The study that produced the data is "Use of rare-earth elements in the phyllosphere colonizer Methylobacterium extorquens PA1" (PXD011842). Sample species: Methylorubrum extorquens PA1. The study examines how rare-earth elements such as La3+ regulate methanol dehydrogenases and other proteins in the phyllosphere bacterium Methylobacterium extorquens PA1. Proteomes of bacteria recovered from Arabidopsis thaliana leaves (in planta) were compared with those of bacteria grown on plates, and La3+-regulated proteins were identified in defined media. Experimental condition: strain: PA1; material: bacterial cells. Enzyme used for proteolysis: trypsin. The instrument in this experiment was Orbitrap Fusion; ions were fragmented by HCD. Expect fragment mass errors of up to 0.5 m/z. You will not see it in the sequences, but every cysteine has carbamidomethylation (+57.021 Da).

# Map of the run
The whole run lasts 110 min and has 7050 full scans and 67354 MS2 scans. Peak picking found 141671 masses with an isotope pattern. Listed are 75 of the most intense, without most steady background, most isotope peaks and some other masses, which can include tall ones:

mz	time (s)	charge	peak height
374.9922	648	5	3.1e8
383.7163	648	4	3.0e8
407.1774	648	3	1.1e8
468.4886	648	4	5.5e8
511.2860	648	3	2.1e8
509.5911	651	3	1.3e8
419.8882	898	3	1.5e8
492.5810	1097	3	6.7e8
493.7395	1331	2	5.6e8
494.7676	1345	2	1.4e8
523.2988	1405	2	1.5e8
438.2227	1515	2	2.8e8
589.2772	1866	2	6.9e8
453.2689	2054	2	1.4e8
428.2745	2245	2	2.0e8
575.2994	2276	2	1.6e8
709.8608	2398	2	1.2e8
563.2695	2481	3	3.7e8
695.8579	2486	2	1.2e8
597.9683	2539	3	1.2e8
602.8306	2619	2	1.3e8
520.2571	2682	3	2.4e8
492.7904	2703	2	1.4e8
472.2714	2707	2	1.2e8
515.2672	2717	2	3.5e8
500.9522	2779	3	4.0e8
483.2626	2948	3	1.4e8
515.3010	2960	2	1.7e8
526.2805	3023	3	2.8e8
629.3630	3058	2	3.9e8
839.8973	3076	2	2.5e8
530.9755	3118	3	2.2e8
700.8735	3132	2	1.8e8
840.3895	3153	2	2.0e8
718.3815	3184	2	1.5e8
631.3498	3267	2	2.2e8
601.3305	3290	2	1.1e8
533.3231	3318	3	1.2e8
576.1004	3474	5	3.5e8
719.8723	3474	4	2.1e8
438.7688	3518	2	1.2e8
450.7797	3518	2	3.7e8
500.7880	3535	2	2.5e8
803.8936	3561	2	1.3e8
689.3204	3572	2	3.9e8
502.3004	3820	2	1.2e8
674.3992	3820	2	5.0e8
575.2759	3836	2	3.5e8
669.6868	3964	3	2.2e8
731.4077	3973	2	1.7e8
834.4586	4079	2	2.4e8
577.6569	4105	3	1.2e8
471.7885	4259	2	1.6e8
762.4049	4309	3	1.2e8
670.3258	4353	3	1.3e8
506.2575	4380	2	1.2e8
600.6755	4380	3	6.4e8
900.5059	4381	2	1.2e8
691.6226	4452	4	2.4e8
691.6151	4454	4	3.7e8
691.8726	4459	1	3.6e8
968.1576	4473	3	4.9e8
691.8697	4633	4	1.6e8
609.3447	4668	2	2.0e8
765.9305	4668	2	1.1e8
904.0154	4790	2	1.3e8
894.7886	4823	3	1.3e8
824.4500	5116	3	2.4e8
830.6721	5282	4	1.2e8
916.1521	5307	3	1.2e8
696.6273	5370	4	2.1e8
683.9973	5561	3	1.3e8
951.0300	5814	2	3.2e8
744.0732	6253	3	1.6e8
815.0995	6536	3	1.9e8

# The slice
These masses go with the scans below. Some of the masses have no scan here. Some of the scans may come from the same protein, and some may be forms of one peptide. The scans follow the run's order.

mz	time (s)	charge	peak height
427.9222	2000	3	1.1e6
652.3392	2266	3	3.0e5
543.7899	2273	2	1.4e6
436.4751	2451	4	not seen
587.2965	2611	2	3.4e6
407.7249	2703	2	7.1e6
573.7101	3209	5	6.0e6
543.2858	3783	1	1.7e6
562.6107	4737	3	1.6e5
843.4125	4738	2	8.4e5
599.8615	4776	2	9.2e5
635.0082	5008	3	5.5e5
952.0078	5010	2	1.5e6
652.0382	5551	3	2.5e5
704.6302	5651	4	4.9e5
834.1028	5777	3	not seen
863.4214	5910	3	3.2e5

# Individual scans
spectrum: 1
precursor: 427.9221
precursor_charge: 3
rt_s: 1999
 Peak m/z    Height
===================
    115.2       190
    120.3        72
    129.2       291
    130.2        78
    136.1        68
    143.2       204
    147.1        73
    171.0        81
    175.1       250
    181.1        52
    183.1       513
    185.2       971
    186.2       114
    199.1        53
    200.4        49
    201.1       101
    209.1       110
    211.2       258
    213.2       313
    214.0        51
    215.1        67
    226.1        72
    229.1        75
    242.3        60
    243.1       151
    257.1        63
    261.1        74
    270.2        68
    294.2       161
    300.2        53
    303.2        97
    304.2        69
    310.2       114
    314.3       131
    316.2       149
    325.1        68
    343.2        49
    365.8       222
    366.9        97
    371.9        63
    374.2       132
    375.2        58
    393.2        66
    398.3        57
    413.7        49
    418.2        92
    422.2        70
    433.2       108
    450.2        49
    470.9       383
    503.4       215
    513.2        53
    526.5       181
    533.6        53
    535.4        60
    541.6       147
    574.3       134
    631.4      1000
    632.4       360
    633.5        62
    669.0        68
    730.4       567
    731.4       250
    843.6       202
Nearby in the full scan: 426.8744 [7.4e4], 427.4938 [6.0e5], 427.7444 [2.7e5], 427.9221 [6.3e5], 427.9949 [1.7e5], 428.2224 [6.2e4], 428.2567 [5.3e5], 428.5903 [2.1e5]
Labelled peaks: [(175.1, "y1"), (185.2, "a2"), (213.2, "b2"), (303.2, "y2"), (314.3, "a3 or y9^3"), (316.2, "y6^2"), (365.8, "y7^2"), (374.2, "y3"), (470.9, "y9^2"), (503.4, "y4"), (526.5, "y10-H2O^2"), (535.4, "y10^2"), (574.3, "y5"), (631.4, "y6"), (632.4, "y6 M+1"), (730.4, "y7"), (731.4, "y7 M+1"), (843.6, "y8")]
Peptide: VIEPIVGAEAKR
ID confidence: confident
Close rivals: none
Protein: Phosphoserine phosphatase (serB, A0AAX3W9Z8, Methylorubrum extorquens)

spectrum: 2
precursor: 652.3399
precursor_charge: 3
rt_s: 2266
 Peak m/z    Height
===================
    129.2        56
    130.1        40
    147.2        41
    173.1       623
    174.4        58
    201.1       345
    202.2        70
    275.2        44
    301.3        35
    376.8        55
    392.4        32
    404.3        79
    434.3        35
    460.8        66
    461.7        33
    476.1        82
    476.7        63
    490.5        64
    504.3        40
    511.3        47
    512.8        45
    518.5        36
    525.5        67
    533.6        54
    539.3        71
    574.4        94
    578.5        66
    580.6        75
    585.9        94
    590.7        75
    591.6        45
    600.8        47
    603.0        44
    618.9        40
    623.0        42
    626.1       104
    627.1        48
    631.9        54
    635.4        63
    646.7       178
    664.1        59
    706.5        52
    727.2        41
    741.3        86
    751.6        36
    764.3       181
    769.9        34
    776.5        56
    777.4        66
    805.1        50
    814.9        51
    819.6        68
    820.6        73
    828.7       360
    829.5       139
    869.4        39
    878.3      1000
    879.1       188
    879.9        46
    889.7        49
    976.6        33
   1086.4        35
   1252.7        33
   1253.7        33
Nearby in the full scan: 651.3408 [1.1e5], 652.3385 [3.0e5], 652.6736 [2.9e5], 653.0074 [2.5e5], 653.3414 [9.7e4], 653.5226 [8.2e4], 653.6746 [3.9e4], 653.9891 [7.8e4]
Labelled peaks: [(147.2, "y1"), (173.1, "a2"), (201.1, "b2"), (275.2, "y3"), (404.3, "y4"), (490.5, "b9^2"), (574.4, "y6"), (585.9, "y12^2 or y17^3"), (626.1, "b12^2"), (646.7, "prec-H2O^3"), (664.1, "y13^2"), (764.3, "y15^2"), (828.7, "y16^2"), (878.3, "y17^2"), (889.7, "y9"), (976.6, "y10")]
Peptide: TVVEAERGHSLAMAVEGAK
ID confidence: confident
Close rivals: none
Protein: Hsp70 family protein (KEC54_01130, A0AAX3WI03, Methylorubrum extorquens)

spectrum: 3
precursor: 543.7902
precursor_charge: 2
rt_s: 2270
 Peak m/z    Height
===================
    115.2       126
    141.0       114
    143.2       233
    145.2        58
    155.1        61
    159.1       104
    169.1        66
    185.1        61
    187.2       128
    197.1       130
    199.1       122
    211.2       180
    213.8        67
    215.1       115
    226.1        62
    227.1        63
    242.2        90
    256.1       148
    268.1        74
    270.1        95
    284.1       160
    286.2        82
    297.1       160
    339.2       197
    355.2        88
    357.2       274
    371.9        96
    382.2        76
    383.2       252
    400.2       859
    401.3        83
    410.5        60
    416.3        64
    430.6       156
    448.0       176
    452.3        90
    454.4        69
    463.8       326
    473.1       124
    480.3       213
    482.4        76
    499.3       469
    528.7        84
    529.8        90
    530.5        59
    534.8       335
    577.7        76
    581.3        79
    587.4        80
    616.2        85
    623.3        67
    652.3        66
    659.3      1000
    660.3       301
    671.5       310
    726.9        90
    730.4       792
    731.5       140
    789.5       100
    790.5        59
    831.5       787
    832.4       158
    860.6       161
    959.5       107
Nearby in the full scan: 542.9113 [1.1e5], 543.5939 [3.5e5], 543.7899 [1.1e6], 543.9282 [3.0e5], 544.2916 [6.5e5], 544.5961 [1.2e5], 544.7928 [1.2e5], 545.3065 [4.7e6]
Labelled peaks: [(143.2, "b2"), (256.1, "b3"), (339.2, "b4-H2O"), (357.2, "b4"), (382.2, "y4-H2O"), (383.2, "y4-NH3"), (400.2, "y4"), (401.3, "y4 M+1"), (416.3, "y8^2"), (463.8, "y9-H2O^2"), (482.4, "y5-NH3"), (499.3, "y5"), (534.8, "prec-H2O^2"), (659.3, "y6"), (660.3, "y6 M+1"), (730.4, "y7"), (731.5, "y7 M+1"), (831.5, "y8"), (832.4, "y8 M+1")]
Peptide: AALTACVPGAR
ID confidence: confident
Close rivals: none
Protein: Hsp70 family protein (KEC54_01130, A0AAX3WI03, Methylorubrum extorquens)

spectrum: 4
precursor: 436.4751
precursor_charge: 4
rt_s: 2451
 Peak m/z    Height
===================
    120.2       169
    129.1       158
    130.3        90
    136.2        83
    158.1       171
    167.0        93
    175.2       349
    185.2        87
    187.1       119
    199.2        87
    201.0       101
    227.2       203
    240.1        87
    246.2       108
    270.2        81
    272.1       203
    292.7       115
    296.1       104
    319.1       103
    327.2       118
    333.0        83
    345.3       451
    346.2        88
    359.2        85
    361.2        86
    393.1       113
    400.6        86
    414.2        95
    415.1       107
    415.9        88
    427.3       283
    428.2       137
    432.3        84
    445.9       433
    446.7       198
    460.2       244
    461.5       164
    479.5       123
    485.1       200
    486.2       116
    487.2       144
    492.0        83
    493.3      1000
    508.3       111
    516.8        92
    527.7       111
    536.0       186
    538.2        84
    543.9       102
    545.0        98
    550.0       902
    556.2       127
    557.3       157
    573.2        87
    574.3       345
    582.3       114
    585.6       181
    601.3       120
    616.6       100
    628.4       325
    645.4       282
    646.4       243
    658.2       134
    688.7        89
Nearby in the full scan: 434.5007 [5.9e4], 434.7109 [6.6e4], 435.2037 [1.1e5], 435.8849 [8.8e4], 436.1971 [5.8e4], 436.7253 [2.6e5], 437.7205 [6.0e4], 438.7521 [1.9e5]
Labelled peaks: [(129.1, "a1"), (158.1, "y1-NH3"), (175.2, "y1"), (272.1, "b2"), (345.3, "y3"), (460.2, "y4"), (493.3, "b8^2"), (550.0, "b9^2"), (557.3, "b4"), (574.3, "y5"), (628.4, "b5"), (645.4, "y6")]
Peptide: RDERAEDILANDGIR
ID confidence: confident
Close rivals: none
Protein: Hsp70 family protein (KEC54_01130, A0AAX3WI03, Methylorubrum extorquens)

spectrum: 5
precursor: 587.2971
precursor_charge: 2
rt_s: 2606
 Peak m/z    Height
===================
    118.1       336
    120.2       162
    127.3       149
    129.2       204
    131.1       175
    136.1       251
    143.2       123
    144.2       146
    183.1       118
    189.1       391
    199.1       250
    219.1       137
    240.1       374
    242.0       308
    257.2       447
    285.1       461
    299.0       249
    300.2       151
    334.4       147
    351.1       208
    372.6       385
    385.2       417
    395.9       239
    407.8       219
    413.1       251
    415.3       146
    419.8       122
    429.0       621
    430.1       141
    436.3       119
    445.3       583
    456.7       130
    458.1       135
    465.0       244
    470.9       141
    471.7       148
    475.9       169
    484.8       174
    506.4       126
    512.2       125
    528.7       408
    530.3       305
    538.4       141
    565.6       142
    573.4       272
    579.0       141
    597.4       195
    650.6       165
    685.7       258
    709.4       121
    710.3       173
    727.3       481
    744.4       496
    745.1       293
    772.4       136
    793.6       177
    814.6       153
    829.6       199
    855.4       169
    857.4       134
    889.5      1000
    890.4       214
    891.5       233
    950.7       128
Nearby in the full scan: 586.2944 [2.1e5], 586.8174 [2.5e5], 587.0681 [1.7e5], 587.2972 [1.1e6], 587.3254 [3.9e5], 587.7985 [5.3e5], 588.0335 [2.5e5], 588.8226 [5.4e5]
Labelled peaks: nothing assigned
Peptide: no reliable match

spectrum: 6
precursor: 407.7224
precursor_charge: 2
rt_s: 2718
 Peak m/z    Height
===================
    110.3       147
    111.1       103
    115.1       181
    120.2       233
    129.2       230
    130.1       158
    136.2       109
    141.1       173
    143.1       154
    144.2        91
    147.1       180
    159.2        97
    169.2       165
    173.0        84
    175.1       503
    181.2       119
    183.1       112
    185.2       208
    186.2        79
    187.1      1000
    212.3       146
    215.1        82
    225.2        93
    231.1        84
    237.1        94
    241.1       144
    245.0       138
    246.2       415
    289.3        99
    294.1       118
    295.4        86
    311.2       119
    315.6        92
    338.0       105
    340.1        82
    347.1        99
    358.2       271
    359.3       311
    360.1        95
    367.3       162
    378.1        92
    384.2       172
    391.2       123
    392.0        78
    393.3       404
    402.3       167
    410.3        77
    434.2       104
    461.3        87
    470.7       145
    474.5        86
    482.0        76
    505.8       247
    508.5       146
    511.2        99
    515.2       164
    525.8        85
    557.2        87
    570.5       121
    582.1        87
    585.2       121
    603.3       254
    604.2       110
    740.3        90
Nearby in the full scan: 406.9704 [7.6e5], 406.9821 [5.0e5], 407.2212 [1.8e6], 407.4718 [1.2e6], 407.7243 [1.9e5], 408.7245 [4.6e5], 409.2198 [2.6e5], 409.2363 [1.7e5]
Labelled peaks: nothing assigned
Peptide: not identified

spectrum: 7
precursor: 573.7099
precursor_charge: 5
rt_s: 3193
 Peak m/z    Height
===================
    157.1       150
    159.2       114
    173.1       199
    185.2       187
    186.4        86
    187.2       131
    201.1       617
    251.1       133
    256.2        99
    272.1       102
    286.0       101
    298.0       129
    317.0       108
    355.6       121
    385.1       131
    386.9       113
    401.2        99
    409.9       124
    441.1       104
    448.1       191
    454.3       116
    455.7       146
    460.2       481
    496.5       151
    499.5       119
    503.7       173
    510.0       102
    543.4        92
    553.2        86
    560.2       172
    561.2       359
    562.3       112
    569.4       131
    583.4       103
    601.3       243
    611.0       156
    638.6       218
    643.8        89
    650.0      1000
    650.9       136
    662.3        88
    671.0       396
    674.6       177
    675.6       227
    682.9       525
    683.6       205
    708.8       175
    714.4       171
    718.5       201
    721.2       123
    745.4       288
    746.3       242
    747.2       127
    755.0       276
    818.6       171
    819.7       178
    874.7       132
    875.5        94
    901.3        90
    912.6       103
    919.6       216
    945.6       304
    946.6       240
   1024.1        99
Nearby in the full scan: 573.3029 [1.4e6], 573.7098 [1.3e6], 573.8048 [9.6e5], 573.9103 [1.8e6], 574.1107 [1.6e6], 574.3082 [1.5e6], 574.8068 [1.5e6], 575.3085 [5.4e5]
Labelled peaks: nothing assigned
Peptide: no confident match

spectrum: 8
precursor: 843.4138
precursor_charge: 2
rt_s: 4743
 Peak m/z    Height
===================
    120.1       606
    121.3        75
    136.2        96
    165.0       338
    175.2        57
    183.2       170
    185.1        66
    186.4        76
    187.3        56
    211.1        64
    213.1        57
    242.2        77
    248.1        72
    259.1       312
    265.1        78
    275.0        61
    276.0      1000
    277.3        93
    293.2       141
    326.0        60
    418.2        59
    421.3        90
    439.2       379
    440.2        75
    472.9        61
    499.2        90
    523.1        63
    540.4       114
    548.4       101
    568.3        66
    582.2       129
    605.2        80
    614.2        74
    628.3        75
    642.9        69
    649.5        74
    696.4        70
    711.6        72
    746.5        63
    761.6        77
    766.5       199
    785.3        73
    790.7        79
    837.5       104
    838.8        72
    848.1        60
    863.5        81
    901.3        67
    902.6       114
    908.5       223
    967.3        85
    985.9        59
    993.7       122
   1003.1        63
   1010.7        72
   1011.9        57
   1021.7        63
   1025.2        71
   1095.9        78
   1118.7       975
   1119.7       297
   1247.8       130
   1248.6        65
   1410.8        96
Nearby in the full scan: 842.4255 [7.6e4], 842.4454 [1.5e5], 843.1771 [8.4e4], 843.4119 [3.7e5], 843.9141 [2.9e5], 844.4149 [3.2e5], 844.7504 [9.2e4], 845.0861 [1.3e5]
Labelled peaks: [(136.2, "Y immonium"), (175.2, "y1"), (259.1, "b2-NH3"), (276.0, "b2"), (421.3, "b3-H2O"), (439.2, "b3"), (440.2, "b3 M+1"), (540.4, "a4"), (568.3, "b4"), (582.2, "y4"), (766.5, "y6"), (837.5, "y7"), (902.6, "b8-H2O"), (908.5, "y8"), (1021.7, "y9"), (1118.7, "y10"), (1119.7, "y10 M+1"), (1247.8, "y11"), (1410.8, "y12")]
Peptide: FQYEPIAAALDYER
ID confidence: confident
Close rivals: none
Protein: Hsp70 family protein (KEC54_01130, A0AAX3WI03, Methylorubrum extorquens)

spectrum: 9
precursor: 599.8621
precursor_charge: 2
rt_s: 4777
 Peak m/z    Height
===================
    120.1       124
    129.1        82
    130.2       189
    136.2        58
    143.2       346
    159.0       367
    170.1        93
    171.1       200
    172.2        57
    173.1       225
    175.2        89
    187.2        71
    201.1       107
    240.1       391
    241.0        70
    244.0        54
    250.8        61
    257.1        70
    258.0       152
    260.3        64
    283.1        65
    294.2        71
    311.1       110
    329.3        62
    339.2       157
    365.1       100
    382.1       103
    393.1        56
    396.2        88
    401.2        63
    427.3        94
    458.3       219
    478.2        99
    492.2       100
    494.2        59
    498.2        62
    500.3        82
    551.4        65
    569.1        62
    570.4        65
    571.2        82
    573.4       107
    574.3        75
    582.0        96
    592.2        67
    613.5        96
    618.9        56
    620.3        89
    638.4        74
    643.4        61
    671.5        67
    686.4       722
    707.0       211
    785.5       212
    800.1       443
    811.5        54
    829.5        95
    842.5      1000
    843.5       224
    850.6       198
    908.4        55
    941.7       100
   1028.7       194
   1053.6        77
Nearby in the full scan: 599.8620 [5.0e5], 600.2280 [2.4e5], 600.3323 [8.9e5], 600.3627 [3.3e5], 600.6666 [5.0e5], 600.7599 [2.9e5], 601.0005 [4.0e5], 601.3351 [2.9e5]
Labelled peaks: [(143.2, "a2"), (171.1, "b2"), (175.2, "y1"), (240.1, "b3-H2O"), (258.0, "b3"), (329.3, "a4"), (339.2, "b4-H2O"), (396.2, "b5-H2O"), (401.2, "y3"), (458.3, "y4"), (573.4, "y5"), (686.4, "y6"), (785.5, "y7"), (842.5, "y8"), (843.5, "y8 M+1"), (941.7, "y9"), (1028.7, "y10")]
Peptide: GLSVGVIDGLIR
ID confidence: confident
Close rivals: none
Protein: Phosphoserine phosphatase (serB, A0AAX3W9Z8, Methylorubrum extorquens)

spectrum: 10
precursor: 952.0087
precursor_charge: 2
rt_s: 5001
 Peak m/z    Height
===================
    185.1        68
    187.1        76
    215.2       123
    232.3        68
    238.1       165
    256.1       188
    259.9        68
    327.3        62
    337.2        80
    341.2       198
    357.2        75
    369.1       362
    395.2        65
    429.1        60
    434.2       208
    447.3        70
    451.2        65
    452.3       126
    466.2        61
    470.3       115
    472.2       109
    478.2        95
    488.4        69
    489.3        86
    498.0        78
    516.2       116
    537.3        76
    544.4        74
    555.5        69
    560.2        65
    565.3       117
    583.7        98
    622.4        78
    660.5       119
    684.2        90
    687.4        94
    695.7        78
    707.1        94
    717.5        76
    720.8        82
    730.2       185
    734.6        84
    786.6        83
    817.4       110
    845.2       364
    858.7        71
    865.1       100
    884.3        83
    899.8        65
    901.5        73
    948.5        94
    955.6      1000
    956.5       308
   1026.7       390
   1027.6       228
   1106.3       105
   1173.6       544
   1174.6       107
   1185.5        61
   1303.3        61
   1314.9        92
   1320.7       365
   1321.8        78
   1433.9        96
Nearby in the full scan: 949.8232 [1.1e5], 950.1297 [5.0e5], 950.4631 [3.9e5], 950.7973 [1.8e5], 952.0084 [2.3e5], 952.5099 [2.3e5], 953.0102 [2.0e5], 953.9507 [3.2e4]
Labelled peaks: [(187.1, "a2"), (215.2, "b2"), (232.3, "y2"), (327.3, "y3-H2O"), (452.3, "b5-H2O"), (470.3, "b5"), (544.4, "y5"), (555.5, "a6"), (565.3, "b6-H2O"), (717.5, "y13^2"), (845.2, "y16^2"), (901.5, "y17^2"), (948.5, "b9"), (955.6, "y9"), (956.5, "y9 M+1"), (1026.7, "y10"), (1173.6, "y11"), (1174.6, "y11 M+1"), (1320.7, "y12"), (1321.8, "y12 M+1"), (1433.9, "y13")]
Peptide: TLPSAIFFAPGQEAQIGR
ID confidence: confident
Close rivals: none
Protein: Hsp70 family protein (KEC54_01130, A0AAX3WI03, Methylorubrum extorquens)

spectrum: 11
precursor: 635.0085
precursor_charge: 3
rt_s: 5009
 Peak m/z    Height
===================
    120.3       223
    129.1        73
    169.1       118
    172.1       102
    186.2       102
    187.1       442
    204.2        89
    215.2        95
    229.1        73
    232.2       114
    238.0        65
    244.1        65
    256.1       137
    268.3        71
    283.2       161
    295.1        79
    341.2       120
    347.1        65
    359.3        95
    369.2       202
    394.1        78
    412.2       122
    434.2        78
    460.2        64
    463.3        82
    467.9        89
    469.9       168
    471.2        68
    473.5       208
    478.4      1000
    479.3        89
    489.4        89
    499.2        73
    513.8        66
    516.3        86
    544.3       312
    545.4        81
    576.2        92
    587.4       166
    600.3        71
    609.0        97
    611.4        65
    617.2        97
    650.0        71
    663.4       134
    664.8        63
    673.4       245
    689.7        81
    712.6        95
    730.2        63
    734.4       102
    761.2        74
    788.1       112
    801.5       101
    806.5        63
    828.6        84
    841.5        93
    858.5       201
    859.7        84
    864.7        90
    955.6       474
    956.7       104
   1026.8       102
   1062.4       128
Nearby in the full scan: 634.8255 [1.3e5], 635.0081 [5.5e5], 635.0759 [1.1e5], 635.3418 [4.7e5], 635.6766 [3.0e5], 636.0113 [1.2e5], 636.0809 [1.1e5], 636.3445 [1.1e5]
Same neutral mass as scan 10, at another charge and at about the same time. The peaks in common include scan 10's b2, y2, y5 and y9.
Labelled peaks: [(120.3, "F immonium"), (187.1, "a2"), (215.2, "b2"), (232.2, "y2"), (473.5, "y4"), (478.4, "y9^2"), (513.8, "y10^2"), (544.3, "y5"), (545.4, "y5 M+1"), (587.4, "y11^2"), (673.4, "y6"), (801.5, "y7"), (858.5, "y8"), (859.7, "y8 M+1"), (955.6, "y9"), (956.7, "y9 M+1")]
Peptide: TLPSAIFFAPGQEAQIGR
ID confidence: confident
Close rivals: none
Protein: Hsp70 family protein (KEC54_01130, A0AAX3WI03, Methylorubrum extorquens)

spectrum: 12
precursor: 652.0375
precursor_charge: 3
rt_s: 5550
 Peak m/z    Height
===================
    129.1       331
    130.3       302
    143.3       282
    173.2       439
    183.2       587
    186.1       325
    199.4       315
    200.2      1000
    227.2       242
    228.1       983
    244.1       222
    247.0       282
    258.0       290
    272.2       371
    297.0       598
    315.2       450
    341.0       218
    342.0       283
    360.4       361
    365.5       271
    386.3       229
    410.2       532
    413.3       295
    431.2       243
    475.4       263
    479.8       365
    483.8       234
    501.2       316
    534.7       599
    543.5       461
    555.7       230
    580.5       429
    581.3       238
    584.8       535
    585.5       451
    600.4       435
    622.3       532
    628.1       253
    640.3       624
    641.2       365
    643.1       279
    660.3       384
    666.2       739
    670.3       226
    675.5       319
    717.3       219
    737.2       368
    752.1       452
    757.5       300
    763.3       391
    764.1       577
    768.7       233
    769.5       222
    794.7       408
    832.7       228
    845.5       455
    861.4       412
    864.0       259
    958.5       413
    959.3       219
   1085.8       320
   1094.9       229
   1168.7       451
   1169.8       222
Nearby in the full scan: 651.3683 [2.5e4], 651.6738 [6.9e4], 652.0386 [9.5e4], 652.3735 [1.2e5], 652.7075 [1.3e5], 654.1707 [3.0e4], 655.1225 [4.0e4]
Labelled peaks: [(200.2, "a2"), (228.1, "b2"), (315.2, "b3"), (410.2, "b4-H2O"), (479.8, "y9^2"), (555.7, "b11^2"), (584.8, "y11^2"), (640.3, "b13^2"), (675.5, "y6"), (752.1, "b16-H2O^2"), (764.1, "y15^2"), (845.5, "y8"), (864.0, "y17^2"), (958.5, "y9"), (959.3, "y9 M+1"), (1168.7, "y11"), (1169.8, "y11 M+1")]
Peptide: NLSLGAVMPLLGLGSPMKR
ID confidence: probable
Close rivals: none
Protein: Hsp70 family protein (KEC54_01130, A0AAX3WI03, Methylorubrum extorquens)

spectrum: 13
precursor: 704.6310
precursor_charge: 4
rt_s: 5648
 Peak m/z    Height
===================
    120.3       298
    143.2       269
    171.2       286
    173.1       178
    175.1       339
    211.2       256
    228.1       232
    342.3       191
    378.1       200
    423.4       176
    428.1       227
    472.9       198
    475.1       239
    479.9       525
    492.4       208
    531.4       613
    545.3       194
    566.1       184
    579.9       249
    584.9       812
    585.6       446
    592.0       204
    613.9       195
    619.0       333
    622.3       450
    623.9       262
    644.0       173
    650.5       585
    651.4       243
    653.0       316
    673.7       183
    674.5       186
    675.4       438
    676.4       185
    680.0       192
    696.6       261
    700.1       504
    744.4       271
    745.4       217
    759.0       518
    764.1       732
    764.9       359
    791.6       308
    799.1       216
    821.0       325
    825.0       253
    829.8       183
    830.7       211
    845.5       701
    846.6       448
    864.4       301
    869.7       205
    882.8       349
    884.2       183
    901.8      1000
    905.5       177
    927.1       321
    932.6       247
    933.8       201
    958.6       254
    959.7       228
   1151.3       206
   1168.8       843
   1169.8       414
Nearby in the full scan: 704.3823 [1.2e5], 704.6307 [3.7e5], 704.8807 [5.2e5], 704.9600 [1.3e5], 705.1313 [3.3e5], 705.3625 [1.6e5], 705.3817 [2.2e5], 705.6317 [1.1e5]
Compared with scan 12, this peptide measures about 861.40 Da heavier. Shared peaks include that scan's y6, y8, y9, y11, y11^2, y15^2 and y17^2.
Labelled peaks: [(120.3, "F immonium"), (171.2, "b2"), (175.1, "y1"), (228.1, "b3"), (531.4, "y4"), (545.3, "b10^2"), (584.9, "y11^2"), (650.5, "y12^2"), (675.4, "y6"), (676.4, "y6 M+1"), (700.1, "y13^2"), (759.0, "b15^2"), (764.1, "y15^2"), (791.6, "y22^3"), (845.5, "y8"), (846.6, "y8 M+1"), (864.4, "y17^2"), (882.8, "y25^3"), (901.8, "y26^3"), (958.6, "y9"), (1168.8, "y11"), (1169.8, "y11 M+1")]
Peptide: IGGTDFDRNLSLGAVMPLLGLGSPMKR
ID confidence: confident
Close rivals: none
Protein: Hsp70 family protein (KEC54_01130, A0AAX3WI03, Methylorubrum extorquens)

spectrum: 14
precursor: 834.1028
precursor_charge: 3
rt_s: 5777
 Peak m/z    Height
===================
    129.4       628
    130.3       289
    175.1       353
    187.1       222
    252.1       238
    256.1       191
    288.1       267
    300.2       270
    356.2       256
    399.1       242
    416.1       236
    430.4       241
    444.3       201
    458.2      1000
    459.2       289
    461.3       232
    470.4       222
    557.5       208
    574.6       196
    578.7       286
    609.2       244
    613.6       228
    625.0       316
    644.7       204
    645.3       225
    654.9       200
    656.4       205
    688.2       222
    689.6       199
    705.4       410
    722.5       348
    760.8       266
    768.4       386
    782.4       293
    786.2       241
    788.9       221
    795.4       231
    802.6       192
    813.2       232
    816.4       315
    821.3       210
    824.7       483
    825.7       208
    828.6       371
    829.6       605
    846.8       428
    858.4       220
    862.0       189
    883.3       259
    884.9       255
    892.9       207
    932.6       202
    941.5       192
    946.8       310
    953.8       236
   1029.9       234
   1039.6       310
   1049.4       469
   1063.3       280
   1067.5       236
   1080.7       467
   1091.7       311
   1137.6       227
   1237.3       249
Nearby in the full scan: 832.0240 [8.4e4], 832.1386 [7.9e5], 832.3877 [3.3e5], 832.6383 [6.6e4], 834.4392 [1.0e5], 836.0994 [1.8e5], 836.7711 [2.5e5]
Labelled peaks: nothing assigned
Peptide: unknown

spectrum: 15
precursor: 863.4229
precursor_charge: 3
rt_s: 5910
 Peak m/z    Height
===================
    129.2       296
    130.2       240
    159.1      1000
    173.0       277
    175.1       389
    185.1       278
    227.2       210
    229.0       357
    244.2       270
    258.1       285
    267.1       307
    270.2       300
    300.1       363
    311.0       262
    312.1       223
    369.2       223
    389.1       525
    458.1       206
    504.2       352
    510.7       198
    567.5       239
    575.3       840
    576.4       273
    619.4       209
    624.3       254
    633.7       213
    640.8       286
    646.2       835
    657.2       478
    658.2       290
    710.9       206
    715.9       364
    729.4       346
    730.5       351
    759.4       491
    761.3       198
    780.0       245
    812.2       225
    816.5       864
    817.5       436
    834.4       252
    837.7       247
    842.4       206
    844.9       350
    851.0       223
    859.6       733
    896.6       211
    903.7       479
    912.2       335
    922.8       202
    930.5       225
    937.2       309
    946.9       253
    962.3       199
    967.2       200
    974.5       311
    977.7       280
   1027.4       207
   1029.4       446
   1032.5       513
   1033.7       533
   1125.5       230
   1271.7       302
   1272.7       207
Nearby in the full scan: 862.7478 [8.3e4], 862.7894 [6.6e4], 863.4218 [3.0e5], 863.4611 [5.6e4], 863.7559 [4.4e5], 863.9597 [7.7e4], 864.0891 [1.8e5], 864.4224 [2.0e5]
Labelled peaks: [(159.1, "W immonium"), (175.1, "y1"), (185.1, "b2"), (389.1, "y3"), (458.1, "b5"), (504.2, "y4"), (575.3, "y5"), (576.4, "y5 M+1"), (646.2, "y6"), (657.2, "b8"), (729.4, "b15^2"), (759.4, "y7"), (816.5, "y8"), (817.5, "y8 M+1"), (834.4, "b17-H2O^2"), (837.7, "y15^2"), (903.7, "y9"), (1029.4, "b12"), (1032.5, "y10"), (1271.7, "b14"), (1272.7, "b14 M+1")]
Peptide: IAASDAGAGTVDLEWVESGLAADVDR
ID confidence: confident
Close rivals: none
Protein: Hsp70 family protein (KEC54_01130, A0AAX3WI03, Methylorubrum extorquens)

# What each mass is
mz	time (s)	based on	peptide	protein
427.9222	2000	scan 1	VIEPIVGAEAKR	serB
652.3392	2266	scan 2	TVVEAERGHSLAMAVEGAK	Hsp70 family protein (A0AAX3WI03)
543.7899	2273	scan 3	AALTACVPGAR	Hsp70 family protein (A0AAX3WI03)
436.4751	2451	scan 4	RDERAEDILANDGIR	Hsp70 family protein (A0AAX3WI03)
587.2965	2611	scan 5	not assigned	-
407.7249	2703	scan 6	not assigned	-
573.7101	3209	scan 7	not assigned	-
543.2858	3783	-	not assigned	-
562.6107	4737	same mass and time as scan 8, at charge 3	FQYEPIAAALDYER	Hsp70 family protein (A0AAX3WI03)
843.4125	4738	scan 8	FQYEPIAAALDYER	Hsp70 family protein (A0AAX3WI03)
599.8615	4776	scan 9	GLSVGVIDGLIR	serB
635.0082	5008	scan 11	TLPSAIFFAPGQEAQIGR	Hsp70 family protein (A0AAX3WI03)
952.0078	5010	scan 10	TLPSAIFFAPGQEAQIGR	Hsp70 family protein (A0AAX3WI03)
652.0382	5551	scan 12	NLSLGAVMPLLGLGSPMKR	Hsp70 family protein (A0AAX3WI03)
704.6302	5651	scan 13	IGGTDFDRNLSLGAVMPLLGLGSPMKR	Hsp70 family protein (A0AAX3WI03)
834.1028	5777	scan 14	not assigned	-
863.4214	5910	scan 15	IAASDAGAGTVDLEWVESGLAADVDR	Hsp70 family protein (A0AAX3WI03)

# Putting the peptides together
- Scans 1 and 9: 2 peptides of Phosphoserine phosphatase (serB, A0AAX3W9Z8, Methylorubrum extorquens). These scans cover residues 140-151 and 213-224 of its 298 residues.
- Scans 2, 3, 4, 8, 10, 11, 12, 13 and 15: 8 peptides of Hsp70 family protein (KEC54_01130, A0AAX3WI03, Methylorubrum extorquens). These scans cover residues 34-51, 154-167, 199-240, 289-333 and 382-392 of its 415 residues.